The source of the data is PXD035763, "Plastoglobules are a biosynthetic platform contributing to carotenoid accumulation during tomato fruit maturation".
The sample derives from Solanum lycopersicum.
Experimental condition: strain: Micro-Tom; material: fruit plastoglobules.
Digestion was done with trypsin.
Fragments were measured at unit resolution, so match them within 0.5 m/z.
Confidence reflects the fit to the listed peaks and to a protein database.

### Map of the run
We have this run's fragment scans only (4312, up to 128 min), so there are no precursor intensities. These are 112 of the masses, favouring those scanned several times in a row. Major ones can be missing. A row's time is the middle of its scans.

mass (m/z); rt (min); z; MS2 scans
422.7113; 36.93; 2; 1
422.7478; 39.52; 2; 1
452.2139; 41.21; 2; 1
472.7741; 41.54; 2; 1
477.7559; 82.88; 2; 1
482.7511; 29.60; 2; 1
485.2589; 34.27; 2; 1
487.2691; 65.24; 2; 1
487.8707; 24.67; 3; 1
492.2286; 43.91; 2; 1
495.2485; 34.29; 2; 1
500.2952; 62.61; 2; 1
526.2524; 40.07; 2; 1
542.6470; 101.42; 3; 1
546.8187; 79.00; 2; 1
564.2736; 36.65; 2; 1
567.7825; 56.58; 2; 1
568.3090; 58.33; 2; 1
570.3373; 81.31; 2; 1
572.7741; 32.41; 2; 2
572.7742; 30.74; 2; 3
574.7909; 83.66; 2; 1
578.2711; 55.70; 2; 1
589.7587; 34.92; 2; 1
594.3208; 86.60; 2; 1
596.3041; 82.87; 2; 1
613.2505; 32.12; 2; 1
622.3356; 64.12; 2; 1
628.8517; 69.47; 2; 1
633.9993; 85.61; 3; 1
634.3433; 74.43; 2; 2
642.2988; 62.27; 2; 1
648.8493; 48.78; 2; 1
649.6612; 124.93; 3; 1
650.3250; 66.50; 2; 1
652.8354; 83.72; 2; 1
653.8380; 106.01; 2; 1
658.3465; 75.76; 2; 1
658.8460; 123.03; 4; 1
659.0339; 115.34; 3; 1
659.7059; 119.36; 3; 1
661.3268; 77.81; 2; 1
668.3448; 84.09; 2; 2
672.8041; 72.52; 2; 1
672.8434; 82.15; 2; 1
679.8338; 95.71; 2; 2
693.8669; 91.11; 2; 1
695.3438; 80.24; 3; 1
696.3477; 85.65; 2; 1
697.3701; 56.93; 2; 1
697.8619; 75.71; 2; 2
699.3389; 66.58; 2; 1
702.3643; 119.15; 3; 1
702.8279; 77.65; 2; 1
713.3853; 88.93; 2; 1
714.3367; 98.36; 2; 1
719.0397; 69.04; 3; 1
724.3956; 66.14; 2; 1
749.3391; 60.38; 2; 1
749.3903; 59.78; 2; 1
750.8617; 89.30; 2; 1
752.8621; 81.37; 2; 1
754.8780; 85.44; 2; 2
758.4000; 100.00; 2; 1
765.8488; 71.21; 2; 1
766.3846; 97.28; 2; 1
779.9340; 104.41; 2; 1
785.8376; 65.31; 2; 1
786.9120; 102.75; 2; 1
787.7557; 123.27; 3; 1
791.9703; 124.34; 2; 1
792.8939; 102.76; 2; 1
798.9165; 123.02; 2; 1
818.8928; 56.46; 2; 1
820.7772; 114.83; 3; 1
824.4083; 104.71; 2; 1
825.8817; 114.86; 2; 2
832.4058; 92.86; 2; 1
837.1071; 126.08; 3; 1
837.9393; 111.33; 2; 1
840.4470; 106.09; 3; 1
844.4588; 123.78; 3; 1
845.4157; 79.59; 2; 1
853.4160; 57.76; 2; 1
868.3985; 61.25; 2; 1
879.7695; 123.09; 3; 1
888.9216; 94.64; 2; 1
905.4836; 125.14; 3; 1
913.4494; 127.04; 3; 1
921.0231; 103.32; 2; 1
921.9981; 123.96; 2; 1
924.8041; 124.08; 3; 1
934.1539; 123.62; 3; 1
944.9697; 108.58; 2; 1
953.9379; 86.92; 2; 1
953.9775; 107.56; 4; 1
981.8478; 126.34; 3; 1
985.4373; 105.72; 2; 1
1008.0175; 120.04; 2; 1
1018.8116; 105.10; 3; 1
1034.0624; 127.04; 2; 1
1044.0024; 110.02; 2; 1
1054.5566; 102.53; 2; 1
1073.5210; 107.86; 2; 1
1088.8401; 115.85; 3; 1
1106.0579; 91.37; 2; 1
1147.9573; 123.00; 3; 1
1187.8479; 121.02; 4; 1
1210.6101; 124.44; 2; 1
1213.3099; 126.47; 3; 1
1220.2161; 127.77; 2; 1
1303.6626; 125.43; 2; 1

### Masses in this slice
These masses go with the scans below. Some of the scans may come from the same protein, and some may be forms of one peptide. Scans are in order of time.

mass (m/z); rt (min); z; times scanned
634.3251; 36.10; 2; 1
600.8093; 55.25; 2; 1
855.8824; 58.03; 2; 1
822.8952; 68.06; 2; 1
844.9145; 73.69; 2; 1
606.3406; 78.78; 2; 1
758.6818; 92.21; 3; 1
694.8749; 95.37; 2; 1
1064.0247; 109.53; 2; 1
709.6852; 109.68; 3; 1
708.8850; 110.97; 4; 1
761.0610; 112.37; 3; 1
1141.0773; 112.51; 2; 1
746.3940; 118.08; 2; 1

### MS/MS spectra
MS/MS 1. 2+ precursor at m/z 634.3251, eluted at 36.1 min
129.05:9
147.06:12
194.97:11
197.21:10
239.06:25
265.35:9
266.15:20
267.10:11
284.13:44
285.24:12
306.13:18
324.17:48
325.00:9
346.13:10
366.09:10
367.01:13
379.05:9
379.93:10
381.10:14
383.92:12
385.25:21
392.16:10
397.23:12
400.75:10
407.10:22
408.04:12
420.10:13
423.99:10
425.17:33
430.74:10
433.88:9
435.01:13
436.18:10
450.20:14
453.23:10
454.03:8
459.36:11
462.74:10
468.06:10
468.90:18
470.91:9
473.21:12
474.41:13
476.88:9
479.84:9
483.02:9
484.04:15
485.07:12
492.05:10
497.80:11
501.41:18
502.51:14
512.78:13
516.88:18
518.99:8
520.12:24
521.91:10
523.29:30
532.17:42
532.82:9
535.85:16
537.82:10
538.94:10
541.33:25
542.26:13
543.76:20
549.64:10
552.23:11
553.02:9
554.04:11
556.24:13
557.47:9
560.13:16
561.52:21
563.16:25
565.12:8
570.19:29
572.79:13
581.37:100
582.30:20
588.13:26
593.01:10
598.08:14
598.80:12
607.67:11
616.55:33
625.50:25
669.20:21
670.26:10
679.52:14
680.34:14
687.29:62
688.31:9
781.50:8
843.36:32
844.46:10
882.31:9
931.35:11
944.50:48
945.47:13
First choice: GEHTYVPVTHK
Probability correct: 0.99
Source protein: Aspartic proteinase (LOC101258673, A0A3Q7HDP5)
Annotation:
* 129.05 = y1-H2O
* 147.06 = y1
* 266.15 = y2-H2O
* 284.13 = y2
* 306.13 = b3-H2O
* 324.17 = b3
* 385.25 = y3
* 407.10 = b4-H2O
* 425.17 = b4
* 570.19 = b5-H2O
* 581.37 = y5
* 582.30 = y5 isotope
* 588.13 = b5
* 625.50 = p-H2O++
* 680.34 = y6
* 687.29 = b6
* 688.31 = b6 isotope
* 843.36 = y7
* 844.46 = y7 isotope
* 944.50 = y8
* 945.47 = y8 isotope

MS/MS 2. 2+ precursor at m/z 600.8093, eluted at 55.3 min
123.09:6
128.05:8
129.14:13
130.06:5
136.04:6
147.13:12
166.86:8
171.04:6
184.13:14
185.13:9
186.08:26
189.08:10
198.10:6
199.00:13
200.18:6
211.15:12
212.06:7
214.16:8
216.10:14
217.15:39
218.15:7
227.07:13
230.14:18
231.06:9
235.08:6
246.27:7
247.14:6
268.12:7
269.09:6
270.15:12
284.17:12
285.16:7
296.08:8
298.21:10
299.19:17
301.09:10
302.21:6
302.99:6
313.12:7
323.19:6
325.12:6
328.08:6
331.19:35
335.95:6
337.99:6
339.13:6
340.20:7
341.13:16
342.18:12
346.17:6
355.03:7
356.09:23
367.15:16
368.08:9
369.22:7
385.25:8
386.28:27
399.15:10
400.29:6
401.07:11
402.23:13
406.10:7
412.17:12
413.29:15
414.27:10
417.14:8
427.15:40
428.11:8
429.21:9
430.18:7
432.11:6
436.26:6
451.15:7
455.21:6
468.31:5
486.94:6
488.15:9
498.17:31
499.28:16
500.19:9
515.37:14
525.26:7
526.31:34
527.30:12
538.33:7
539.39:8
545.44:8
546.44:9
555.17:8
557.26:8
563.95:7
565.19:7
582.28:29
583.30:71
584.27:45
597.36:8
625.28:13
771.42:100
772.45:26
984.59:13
First choice: TDNVPEEAVVK
Probability correct: 0.99
Source protein: Ribulose bisphosphate carboxylase/oxygenase activase, chloroplastic (LOC101249777, A0A3Q7IN43)
Annotation:
* 129.14 = y1-H2O
* 147.13 = y1
* 189.08 = a2
* 199.00 = b2-H2O
* 217.15 = b2
* 246.27 = y2
* 313.12 = b3-H2O
* 331.19 = b3
* 386.28 = y7++
* 402.23 = a4
* 412.17 = b4-H2O
* 413.29 = b4-NH3
* 545.44 = y5
* 771.42 = y7
* 772.45 = y7 isotope
* 984.59 = y9

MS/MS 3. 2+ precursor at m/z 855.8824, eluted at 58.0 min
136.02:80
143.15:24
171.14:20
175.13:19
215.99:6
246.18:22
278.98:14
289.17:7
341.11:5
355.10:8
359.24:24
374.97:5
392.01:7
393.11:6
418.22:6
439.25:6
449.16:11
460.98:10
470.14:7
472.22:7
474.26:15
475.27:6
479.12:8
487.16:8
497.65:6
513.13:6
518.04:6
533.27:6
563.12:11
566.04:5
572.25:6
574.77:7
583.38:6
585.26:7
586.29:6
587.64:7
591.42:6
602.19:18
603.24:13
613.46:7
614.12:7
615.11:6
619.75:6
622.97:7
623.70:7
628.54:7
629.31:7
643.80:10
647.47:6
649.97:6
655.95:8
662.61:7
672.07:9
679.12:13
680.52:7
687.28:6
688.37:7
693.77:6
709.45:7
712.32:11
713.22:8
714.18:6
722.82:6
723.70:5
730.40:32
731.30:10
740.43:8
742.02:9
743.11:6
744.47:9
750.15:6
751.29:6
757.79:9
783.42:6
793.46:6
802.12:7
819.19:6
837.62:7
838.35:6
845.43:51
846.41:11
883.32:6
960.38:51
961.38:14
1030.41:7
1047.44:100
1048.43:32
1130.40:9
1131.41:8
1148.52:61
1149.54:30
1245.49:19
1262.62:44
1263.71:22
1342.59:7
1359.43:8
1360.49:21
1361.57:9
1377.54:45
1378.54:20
First choice: GLYDNTSDDQQDIAR
Probability correct: 0.99
Source protein: Ribulose bisphosphate carboxylase/oxygenase activase, chloroplastic (LOC101249777, A0A3Q7IN43)
Annotation:
* 136.02 = Y immonium
* 143.15 = a2
* 171.14 = b2
* 175.13 = y1
* 246.18 = y2
* 359.24 = y3
* 449.16 = b4
* 474.26 = y4
* 475.27 = y4 isotope
* 563.12 = b5
* 574.77 = y10++
* 585.26 = y5-NH3
* 602.19 = y5
* 712.32 = y6-H2O
* 730.40 = y6
* 731.30 = y6 isotope
* 751.29 = b7
* 838.35 = a8
* 845.43 = y7
* 846.41 = y7 isotope
* 960.38 = y8
* 961.38 = y8 isotope
* 1030.41 = y9-NH3
* 1047.44 = y9
* 1048.43 = y9 isotope
* 1148.52 = y10
* 1149.54 = y10 isotope
* 1245.49 = y11-NH3
* 1262.62 = y11
* 1263.71 = y11 isotope
* 1360.49 = y12-NH3
* 1361.57 = y12-NH3 isotope
* 1377.54 = y12
* 1378.54 = y12 isotope

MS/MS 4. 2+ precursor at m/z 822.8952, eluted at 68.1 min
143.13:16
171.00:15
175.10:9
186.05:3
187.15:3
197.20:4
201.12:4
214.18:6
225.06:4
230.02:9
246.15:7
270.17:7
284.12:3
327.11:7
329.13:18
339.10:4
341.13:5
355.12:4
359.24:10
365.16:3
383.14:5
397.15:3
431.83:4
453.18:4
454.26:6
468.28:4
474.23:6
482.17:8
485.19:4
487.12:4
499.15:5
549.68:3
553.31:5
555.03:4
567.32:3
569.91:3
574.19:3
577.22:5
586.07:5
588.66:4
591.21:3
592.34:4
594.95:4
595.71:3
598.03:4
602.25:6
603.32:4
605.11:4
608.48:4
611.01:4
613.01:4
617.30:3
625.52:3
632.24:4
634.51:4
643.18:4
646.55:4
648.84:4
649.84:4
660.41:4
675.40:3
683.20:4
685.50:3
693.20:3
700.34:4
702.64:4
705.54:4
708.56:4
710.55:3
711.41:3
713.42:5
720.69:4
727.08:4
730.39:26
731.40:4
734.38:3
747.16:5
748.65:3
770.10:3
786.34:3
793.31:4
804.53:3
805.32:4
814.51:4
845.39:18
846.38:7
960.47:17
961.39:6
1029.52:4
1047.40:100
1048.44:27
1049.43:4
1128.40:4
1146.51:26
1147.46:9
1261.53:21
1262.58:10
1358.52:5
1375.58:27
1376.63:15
First choice: GLVNDVSDDQQDIAR
Probability correct: 0.99
Source protein: a variant or close relative of Ribulose bisphosphate carboxylase/oxygenase activase, chloroplastic (LOC101249777, A0A3Q7IN43)
Annotation:
* 143.13 = a2
* 171.00 = b2
* 175.10 = y1
* 246.15 = y2
* 270.17 = b3
* 359.24 = y3
* 474.23 = y4
* 482.17 = b5-NH3
* 499.15 = b5
* 602.25 = y5
* 713.42 = y6-NH3
* 730.39 = y6
* 731.40 = y6 isotope
* 845.39 = y7
* 846.38 = y7 isotope
* 960.47 = y8
* 961.39 = y8 isotope
* 1029.52 = y9-H2O
* 1047.40 = y9
* 1048.44 = y9 isotope
* 1146.51 = y10
* 1147.46 = y10 isotope
* 1261.53 = y11
* 1262.58 = y11 isotope
* 1358.52 = y12-NH3
* 1375.58 = y12
* 1376.63 = y12 isotope

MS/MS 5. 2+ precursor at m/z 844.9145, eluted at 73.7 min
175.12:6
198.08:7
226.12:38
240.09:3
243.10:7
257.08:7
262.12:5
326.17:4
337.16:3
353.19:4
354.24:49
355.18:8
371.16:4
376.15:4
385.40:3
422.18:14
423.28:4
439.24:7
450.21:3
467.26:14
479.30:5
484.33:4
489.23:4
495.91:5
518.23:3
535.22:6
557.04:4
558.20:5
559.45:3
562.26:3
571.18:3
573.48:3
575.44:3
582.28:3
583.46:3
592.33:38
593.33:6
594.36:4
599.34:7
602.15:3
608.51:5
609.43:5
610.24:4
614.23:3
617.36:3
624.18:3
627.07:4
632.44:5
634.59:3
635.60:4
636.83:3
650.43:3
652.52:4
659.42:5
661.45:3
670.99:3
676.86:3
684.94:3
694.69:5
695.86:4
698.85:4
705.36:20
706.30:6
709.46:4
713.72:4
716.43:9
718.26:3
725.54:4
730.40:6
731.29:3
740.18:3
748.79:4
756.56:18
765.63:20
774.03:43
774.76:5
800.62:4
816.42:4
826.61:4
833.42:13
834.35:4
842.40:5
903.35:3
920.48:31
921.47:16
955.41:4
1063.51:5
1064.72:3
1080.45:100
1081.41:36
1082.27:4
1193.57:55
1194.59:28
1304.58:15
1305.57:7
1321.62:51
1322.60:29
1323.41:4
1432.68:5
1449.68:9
First choice: AAPQQIC[+57.0215]SQIGLC[+57.0215]SR
Probability correct: 0.99
Source protein: Aspartic proteinase (LOC101258673, A0A3Q7HDP5)
Annotation:
* 175.12 = y1
* 240.09 = b3
* 262.12 = y2
* 422.18 = y3
* 423.28 = y3 isotope
* 479.30 = b5-NH3
* 518.23 = y4-NH3
* 535.22 = y4
* 592.33 = y5 or b6-NH3
* 705.36 = y6
* 706.30 = y6 isotope
* 716.43 = y12-H2O++
* 774.03 = y13++
* 816.42 = y7-NH3
* 833.42 = y7
* 834.35 = y7 isotope
* 920.48 = y8
* 921.47 = y8 isotope
* 1063.51 = y9-NH3
* 1080.45 = y9
* 1081.41 = y9 isotope
* 1193.57 = y10
* 1194.59 = y10 isotope
* 1304.58 = y11-NH3
* 1305.57 = y11-NH3 isotope
* 1321.62 = y11
* 1322.60 = y11 isotope
* 1432.68 = y12-NH3
* 1449.68 = y12

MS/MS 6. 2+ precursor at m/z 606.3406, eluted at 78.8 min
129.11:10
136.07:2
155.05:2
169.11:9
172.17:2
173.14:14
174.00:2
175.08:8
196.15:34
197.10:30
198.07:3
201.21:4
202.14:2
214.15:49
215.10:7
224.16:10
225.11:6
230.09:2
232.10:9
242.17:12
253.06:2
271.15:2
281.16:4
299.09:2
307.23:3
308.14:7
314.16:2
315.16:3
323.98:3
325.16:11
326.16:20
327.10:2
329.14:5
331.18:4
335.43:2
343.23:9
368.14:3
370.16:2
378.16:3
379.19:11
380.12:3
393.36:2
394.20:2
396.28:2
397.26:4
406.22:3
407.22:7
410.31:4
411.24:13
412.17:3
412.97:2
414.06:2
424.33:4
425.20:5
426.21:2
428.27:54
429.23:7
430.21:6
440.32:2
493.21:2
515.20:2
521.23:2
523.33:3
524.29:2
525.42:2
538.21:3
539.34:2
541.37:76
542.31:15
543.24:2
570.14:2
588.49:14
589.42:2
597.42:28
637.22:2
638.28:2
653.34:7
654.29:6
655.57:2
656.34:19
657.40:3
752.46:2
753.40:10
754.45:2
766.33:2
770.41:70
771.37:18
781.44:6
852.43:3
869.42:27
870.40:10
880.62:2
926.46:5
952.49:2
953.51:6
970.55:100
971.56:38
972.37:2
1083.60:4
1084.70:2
First choice: none found

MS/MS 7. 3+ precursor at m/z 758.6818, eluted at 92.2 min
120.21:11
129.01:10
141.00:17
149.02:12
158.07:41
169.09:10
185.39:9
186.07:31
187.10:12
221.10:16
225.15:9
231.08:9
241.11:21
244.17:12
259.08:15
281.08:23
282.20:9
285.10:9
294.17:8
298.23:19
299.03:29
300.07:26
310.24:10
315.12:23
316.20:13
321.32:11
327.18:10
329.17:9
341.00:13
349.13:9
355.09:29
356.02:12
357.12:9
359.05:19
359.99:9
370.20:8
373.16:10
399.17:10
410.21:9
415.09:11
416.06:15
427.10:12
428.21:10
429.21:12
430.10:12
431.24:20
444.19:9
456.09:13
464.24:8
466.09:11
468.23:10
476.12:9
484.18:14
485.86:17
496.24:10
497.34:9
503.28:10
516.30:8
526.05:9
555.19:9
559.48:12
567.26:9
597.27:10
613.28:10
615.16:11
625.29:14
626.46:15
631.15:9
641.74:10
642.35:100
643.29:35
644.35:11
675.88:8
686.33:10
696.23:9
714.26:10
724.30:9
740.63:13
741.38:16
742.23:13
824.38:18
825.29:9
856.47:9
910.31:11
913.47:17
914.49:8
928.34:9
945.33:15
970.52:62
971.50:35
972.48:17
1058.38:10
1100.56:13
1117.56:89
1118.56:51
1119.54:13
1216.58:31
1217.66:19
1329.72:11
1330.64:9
First choice: NAEEEEGGELVFGGVDPNHFK
Probability correct: 0.99
Source protein: Aspartic proteinase (LOC101258673, A0A3Q7HDP5)
Annotation:
* 120.21 = F immonium
* 158.07 = a2
* 169.09 = b2-NH3
* 186.07 = b2
* 294.17 = y2
* 315.12 = b3
* 431.24 = y3
* 444.19 = b4
* 485.86 = y9++
* 555.19 = b5-H2O
* 559.48 = y10++
* 625.29 = y5-NH3
* 642.35 = y5
* 643.29 = y5 isotope
* 856.47 = y7
* 913.47 = y8
* 914.49 = y8 isotope
* 928.34 = b9-NH3
* 945.33 = b9
* 970.52 = y9
* 971.50 = y9 isotope
* 1058.38 = b10
* 1117.56 = y10
* 1118.56 = y10 isotope
* 1216.58 = y11
* 1217.66 = y11 isotope
* 1329.72 = y12
* 1330.64 = y12 isotope

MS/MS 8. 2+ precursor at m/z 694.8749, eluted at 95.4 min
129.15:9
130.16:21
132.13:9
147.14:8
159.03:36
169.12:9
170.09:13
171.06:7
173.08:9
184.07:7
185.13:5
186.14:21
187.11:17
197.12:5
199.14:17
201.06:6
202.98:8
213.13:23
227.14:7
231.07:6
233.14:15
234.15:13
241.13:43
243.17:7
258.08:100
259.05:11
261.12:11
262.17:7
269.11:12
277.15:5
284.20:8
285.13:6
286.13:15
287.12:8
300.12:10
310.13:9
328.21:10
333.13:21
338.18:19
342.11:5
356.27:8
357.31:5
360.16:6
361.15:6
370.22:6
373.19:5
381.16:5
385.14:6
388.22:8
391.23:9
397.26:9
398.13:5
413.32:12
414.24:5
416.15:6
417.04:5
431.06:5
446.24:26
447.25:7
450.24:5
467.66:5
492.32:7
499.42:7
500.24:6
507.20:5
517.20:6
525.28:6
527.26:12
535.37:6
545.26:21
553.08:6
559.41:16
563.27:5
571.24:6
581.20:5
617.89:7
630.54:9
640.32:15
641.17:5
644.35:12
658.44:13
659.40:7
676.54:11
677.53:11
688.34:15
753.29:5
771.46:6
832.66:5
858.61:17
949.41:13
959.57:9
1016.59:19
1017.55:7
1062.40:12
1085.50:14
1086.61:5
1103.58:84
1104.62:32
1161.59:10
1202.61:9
First choice: WVSGTGIELIGEK
Probability correct: 0.99
Source protein: Ribulose bisphosphate carboxylase/oxygenase activase, chloroplastic (LOC101249777, A0A3Q7IN43)
Annotation:
* 129.15 = y1-H2O
* 147.14 = y1
* 258.08 = a2
* 286.13 = b2
* 333.13 = y3
* 373.19 = b3
* 446.24 = y4
* 447.25 = y4 isotope
* 559.41 = y5
* 688.34 = y6
* 858.61 = y8
* 959.57 = y9
* 1016.59 = y10
* 1017.55 = y10 isotope
* 1103.58 = y11
* 1104.62 = y11 isotope
* 1202.61 = y12

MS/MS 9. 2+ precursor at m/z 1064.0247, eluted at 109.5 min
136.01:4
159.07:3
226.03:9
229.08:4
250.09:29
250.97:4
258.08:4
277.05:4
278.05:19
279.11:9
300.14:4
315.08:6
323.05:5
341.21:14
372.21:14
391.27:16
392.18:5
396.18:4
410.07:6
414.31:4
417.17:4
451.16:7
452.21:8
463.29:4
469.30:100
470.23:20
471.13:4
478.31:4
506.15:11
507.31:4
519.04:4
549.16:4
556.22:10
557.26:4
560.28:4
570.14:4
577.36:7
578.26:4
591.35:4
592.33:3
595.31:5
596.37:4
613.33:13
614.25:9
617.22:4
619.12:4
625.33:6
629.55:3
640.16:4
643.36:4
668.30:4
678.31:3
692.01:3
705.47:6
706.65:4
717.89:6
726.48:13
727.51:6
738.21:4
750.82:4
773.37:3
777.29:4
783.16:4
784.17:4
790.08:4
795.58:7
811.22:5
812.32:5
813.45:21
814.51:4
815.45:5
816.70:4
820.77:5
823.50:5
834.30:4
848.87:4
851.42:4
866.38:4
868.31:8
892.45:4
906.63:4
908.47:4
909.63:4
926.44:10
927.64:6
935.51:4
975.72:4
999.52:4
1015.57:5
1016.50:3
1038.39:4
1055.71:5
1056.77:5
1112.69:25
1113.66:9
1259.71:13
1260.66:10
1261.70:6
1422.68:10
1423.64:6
First choice: NYLDAQYFGEISIGSPPQK
Probability correct: 0.99
Source protein: Aspartic proteinase (LOC101258673, A0A3Q7HDP5)
Annotation:
* 136.01 = Y immonium
* 250.09 = a2
* 278.05 = b2
* 372.21 = y3
* 391.27 = b3
* 392.18 = b3 isotope
* 452.21 = y4-NH3
* 469.30 = y4
* 470.23 = y4 isotope
* 478.31 = a4
* 506.15 = b4
* 507.31 = b4 isotope
* 556.22 = y5
* 557.26 = y5 isotope
* 560.28 = b5-NH3
* 577.36 = b5
* 595.31 = y6-H2O
* 613.33 = y6
* 705.47 = b6
* 726.48 = y7
* 727.51 = y7 isotope
* 813.45 = y8
* 814.51 = y8 isotope
* 851.42 = b7-NH3
* 868.31 = b7
* 908.47 = y9-H2O
* 926.44 = y9
* 927.64 = y9 isotope
* 1015.57 = b8
* 1016.50 = b8 isotope
* 1112.69 = y11
* 1113.66 = y11 isotope
* 1259.71 = y12
* 1260.66 = y12 isotope
* 1422.68 = y13
* 1423.64 = y13 isotope

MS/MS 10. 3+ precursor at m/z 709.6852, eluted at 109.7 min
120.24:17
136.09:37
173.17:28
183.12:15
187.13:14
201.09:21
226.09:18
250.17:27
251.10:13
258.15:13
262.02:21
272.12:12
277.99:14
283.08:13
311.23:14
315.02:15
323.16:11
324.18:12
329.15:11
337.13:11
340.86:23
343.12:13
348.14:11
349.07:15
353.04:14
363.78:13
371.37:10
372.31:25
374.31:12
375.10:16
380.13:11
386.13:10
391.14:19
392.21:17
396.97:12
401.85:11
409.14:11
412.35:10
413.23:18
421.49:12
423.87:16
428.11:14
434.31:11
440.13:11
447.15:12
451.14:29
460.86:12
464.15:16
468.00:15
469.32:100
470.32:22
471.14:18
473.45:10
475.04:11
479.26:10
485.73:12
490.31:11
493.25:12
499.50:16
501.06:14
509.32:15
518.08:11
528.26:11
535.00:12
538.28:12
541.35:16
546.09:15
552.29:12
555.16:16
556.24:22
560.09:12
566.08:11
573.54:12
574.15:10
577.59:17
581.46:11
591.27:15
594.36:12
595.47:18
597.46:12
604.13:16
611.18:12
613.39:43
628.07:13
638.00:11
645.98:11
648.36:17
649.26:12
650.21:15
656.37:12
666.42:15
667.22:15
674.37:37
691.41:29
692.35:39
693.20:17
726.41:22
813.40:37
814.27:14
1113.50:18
Same neutral mass as scan 9, at another charge and at about the same time. Recurring here: scan 9's b2, b3, y3, y4, y5, y6, y7 and y8.
First choice: NYLDAQYFGEISIGSPPQK
Probability correct: 0.99
Source protein: Aspartic proteinase (LOC101258673, A0A3Q7HDP5)
Annotation:
* 120.24 = F immonium
* 136.09 = Y immonium
* 250.17 = a2
* 277.99 = b2
* 372.31 = y3
* 391.14 = b3
* 469.32 = y4
* 470.32 = y4 isotope
* 556.24 = y5
* 613.39 = y6
* 692.35 = b12-H2O++
* 726.41 = y7
* 813.40 = y8
* 814.27 = y8 isotope

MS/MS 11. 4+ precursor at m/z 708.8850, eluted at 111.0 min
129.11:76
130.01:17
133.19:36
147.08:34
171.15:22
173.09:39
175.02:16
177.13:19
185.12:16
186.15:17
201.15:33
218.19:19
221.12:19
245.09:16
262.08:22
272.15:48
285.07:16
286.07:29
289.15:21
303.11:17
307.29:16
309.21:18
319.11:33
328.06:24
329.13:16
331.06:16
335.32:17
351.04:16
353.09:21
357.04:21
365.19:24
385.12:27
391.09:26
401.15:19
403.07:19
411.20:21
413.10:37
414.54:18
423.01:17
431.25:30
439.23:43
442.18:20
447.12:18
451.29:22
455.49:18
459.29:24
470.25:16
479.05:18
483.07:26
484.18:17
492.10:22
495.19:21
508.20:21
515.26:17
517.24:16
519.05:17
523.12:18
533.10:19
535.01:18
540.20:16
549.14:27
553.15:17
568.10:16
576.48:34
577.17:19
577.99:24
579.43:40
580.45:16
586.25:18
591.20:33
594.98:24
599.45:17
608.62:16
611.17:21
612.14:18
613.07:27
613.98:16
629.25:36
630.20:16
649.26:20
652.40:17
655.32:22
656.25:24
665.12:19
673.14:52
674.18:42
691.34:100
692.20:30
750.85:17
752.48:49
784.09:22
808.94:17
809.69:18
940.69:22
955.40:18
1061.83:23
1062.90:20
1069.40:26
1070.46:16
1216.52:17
First choice: VGDLVVKDQDFIEATREPGITFLAAK
Probability correct: 0.99
Source protein: Aspartic proteinase (LOC101258673, A0A3Q7HDP5)
Annotation:
* 129.11 = a2 or y1-H2O
* 147.08 = y1
* 218.19 = y2
* 272.15 = b3
* 289.15 = y3
* 385.12 = b4
* 549.14 = y5
* 752.48 = y14++
* 808.94 = y15++
* 1069.40 = b10
* 1070.46 = b10 isotope
* 1216.52 = b11

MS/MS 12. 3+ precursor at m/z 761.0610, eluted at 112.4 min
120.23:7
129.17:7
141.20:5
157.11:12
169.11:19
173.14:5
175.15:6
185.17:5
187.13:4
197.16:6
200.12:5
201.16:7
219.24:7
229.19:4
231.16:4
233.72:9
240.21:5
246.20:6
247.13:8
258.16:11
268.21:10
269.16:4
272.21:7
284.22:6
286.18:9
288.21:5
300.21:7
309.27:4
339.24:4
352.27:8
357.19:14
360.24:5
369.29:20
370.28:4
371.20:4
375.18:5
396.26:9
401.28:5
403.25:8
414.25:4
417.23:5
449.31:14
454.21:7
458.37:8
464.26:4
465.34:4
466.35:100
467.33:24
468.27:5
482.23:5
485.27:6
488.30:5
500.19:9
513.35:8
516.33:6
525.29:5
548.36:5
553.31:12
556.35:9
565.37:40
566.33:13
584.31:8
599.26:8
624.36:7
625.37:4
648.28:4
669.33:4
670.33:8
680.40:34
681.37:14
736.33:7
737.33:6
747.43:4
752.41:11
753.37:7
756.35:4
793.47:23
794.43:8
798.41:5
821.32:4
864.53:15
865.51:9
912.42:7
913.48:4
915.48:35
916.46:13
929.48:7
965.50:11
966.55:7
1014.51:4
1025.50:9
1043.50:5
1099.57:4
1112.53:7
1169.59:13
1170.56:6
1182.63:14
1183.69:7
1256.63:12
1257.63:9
First choice: VGEAPVAQC[+57.0215]ISGFTALDVPPPR
Probability correct: 0.99
Source protein: Aspartic proteinase (LOC101258673, A0A3Q7HDP5)
Annotation:
* 120.23 = F immonium
* 129.17 = a2
* 157.11 = b2
* 175.15 = y1
* 185.17 = y3++
* 233.72 = y4++
* 258.16 = a3
* 272.21 = y2
* 286.18 = b3
* 339.24 = b4-H2O
* 352.27 = y3-NH3
* 357.19 = b4
* 369.29 = y3
* 370.28 = y3 isotope
* 449.31 = y4-NH3
* 454.21 = b5
* 466.35 = y4
* 467.33 = y4 isotope
* 513.35 = b10++
* 553.31 = b6
* 565.37 = y5
* 566.33 = y5 isotope
* 624.36 = b7
* 680.40 = y6
* 681.37 = y6 isotope
* 752.41 = b8
* 753.37 = b8 isotope
* 793.47 = y7
* 794.43 = y7 isotope
* 864.53 = y8
* 865.51 = y8 isotope
* 912.42 = b9
* 913.48 = b9 isotope
* 965.50 = y9
* 966.55 = y9 isotope
* 1025.50 = b10
* 1112.53 = b11
* 1169.59 = b12 or y11
* 1256.63 = y12
* 1257.63 = y12 isotope

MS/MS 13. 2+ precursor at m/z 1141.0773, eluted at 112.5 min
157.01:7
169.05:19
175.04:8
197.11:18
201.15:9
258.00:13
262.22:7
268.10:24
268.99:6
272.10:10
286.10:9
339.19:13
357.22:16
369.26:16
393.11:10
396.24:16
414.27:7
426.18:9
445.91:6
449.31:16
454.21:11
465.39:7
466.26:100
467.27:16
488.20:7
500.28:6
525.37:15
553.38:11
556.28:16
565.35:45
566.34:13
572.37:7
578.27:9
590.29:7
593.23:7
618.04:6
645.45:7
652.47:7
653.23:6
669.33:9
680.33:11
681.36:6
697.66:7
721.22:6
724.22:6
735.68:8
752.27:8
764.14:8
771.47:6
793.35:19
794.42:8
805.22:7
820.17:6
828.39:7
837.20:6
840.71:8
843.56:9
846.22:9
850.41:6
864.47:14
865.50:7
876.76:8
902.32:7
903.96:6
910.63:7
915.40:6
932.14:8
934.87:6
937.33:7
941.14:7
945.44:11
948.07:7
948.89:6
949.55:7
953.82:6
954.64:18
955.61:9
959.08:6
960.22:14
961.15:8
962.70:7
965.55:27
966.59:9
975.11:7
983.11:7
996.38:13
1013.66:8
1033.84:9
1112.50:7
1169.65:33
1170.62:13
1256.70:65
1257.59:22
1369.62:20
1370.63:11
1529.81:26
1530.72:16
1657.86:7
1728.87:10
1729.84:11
The same neutral mass as scan 12, in a different charge state and at about the same time. Shared peaks include scan 12's y3, y4, y5, y6, y7, y8, y9 and y12.
First choice: VGEAPVAQC[+57.0215]ISGFTALDVPPPR
Probability correct: 0.99
Source protein: Aspartic proteinase (LOC101258673, A0A3Q7HDP5)
Annotation:
* 157.01 = b2
* 175.04 = y1
* 268.10 = b3-H2O
* 272.10 = y2
* 286.10 = b3
* 339.19 = b4-H2O
* 357.22 = b4
* 369.26 = y3
* 426.18 = a5
* 449.31 = y4-NH3
* 454.21 = b5
* 466.26 = y4
* 467.27 = y4 isotope
* 525.37 = a6
* 553.38 = b6
* 565.35 = y5
* 566.34 = y5 isotope
* 680.33 = y6
* 681.36 = y6 isotope
* 752.27 = b8
* 793.35 = y7
* 794.42 = y7 isotope
* 864.47 = y8
* 865.50 = y8 isotope
* 965.55 = y9
* 966.59 = y9 isotope
* 1169.65 = y11
* 1170.62 = y11 isotope
* 1256.70 = y12
* 1257.59 = y12 isotope
* 1369.62 = y13
* 1370.63 = y13 isotope
* 1529.81 = y14
* 1530.72 = y14 isotope
* 1657.86 = y15
* 1728.87 = y16
* 1729.84 = y16 isotope

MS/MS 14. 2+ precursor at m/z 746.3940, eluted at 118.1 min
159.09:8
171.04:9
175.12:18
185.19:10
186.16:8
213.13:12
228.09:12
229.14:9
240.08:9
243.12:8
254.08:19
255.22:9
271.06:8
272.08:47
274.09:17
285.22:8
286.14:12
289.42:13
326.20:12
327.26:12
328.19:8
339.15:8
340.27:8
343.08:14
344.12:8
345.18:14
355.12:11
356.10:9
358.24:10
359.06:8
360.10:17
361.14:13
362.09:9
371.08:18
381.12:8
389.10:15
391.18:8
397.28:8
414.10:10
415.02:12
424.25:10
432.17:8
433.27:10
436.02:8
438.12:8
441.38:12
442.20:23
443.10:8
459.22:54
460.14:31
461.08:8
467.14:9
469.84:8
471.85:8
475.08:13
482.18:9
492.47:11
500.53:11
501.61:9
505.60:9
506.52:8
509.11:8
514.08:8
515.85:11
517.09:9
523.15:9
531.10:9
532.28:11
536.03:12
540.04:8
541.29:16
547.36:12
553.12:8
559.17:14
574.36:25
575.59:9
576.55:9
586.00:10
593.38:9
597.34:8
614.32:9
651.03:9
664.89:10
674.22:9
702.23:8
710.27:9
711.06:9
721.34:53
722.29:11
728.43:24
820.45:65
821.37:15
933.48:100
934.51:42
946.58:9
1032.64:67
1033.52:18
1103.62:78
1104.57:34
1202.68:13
First choice: DSSVAVIVFDVANR
Probability correct: 0.99
Source protein: Uncharacterized protein (LOC101255401, A0A3Q7GNI0)
Annotation:
* 175.12 = y1
* 272.08 = b3-H2O
* 360.10 = y3
* 371.08 = b4-H2O
* 389.10 = b4
* 432.17 = a5
* 442.20 = b5-H2O or y4-NH3
* 459.22 = y4
* 541.29 = b6-H2O
* 559.17 = b6
* 574.36 = y5
* 721.34 = y6
* 722.29 = y6 isotope
* 820.45 = y7
* 821.37 = y7 isotope
* 933.48 = y8
* 934.51 = y8 isotope
* 1032.64 = y9
* 1103.62 = y10
* 1104.57 = y10 isotope
* 1202.68 = y11

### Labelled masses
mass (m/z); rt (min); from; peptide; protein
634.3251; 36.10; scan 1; GEHTYVPVTHK; Aspartic proteinase (A0A3Q7HDP5)
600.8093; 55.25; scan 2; TDNVPEEAVVK; Ribulose bisphosphate carboxylase/oxygenase activase, chloroplastic (A0A3Q7IN43)
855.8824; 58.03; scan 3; GLYDNTSDDQQDIAR; Ribulose bisphosphate carboxylase/oxygenase activase, chloroplastic (A0A3Q7IN43)
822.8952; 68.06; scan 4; GLVNDVSDDQQDIAR; a variant or close relative of Ribulose bisphosphate carboxylase/oxygenase activase, chloroplastic (A0A3Q7IN43)
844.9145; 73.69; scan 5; AAPQQIC[+57.0215]SQIGLC[+57.0215]SR; Aspartic proteinase (A0A3Q7HDP5)
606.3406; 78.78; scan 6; not assigned; -
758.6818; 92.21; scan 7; NAEEEEGGELVFGGVDPNHFK; Aspartic proteinase (A0A3Q7HDP5)
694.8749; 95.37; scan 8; WVSGTGIELIGEK; Ribulose bisphosphate carboxylase/oxygenase activase, chloroplastic (A0A3Q7IN43)
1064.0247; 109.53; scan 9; NYLDAQYFGEISIGSPPQK; Aspartic proteinase (A0A3Q7HDP5)
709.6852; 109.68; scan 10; NYLDAQYFGEISIGSPPQK; Aspartic proteinase (A0A3Q7HDP5)
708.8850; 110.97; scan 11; VGDLVVKDQDFIEATREPGITFLAAK; Aspartic proteinase (A0A3Q7HDP5)
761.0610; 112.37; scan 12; VGEAPVAQC[+57.0215]ISGFTALDVPPPR; Aspartic proteinase (A0A3Q7HDP5)
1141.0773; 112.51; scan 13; VGEAPVAQC[+57.0215]ISGFTALDVPPPR; Aspartic proteinase (A0A3Q7HDP5)
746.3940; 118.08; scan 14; DSSVAVIVFDVANR; Uncharacterized protein (A0A3Q7GNI0)

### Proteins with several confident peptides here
- Scans 1, 5, 7, 9, 10, 11, 12 and 13: 6 peptides of Aspartic proteinase (LOC101258673, A0A3Q7HDP5). These scans cover residues 79-97, 163-188, 230-261, 339-353 and 456-477 of its 508 residues.
- Scans 2, 3, 4 and 8: 4 peptides of Ribulose bisphosphate carboxylase/oxygenase activase, chloroplastic (LOC101249777, A0A3Q7IN43) or of its close relatives.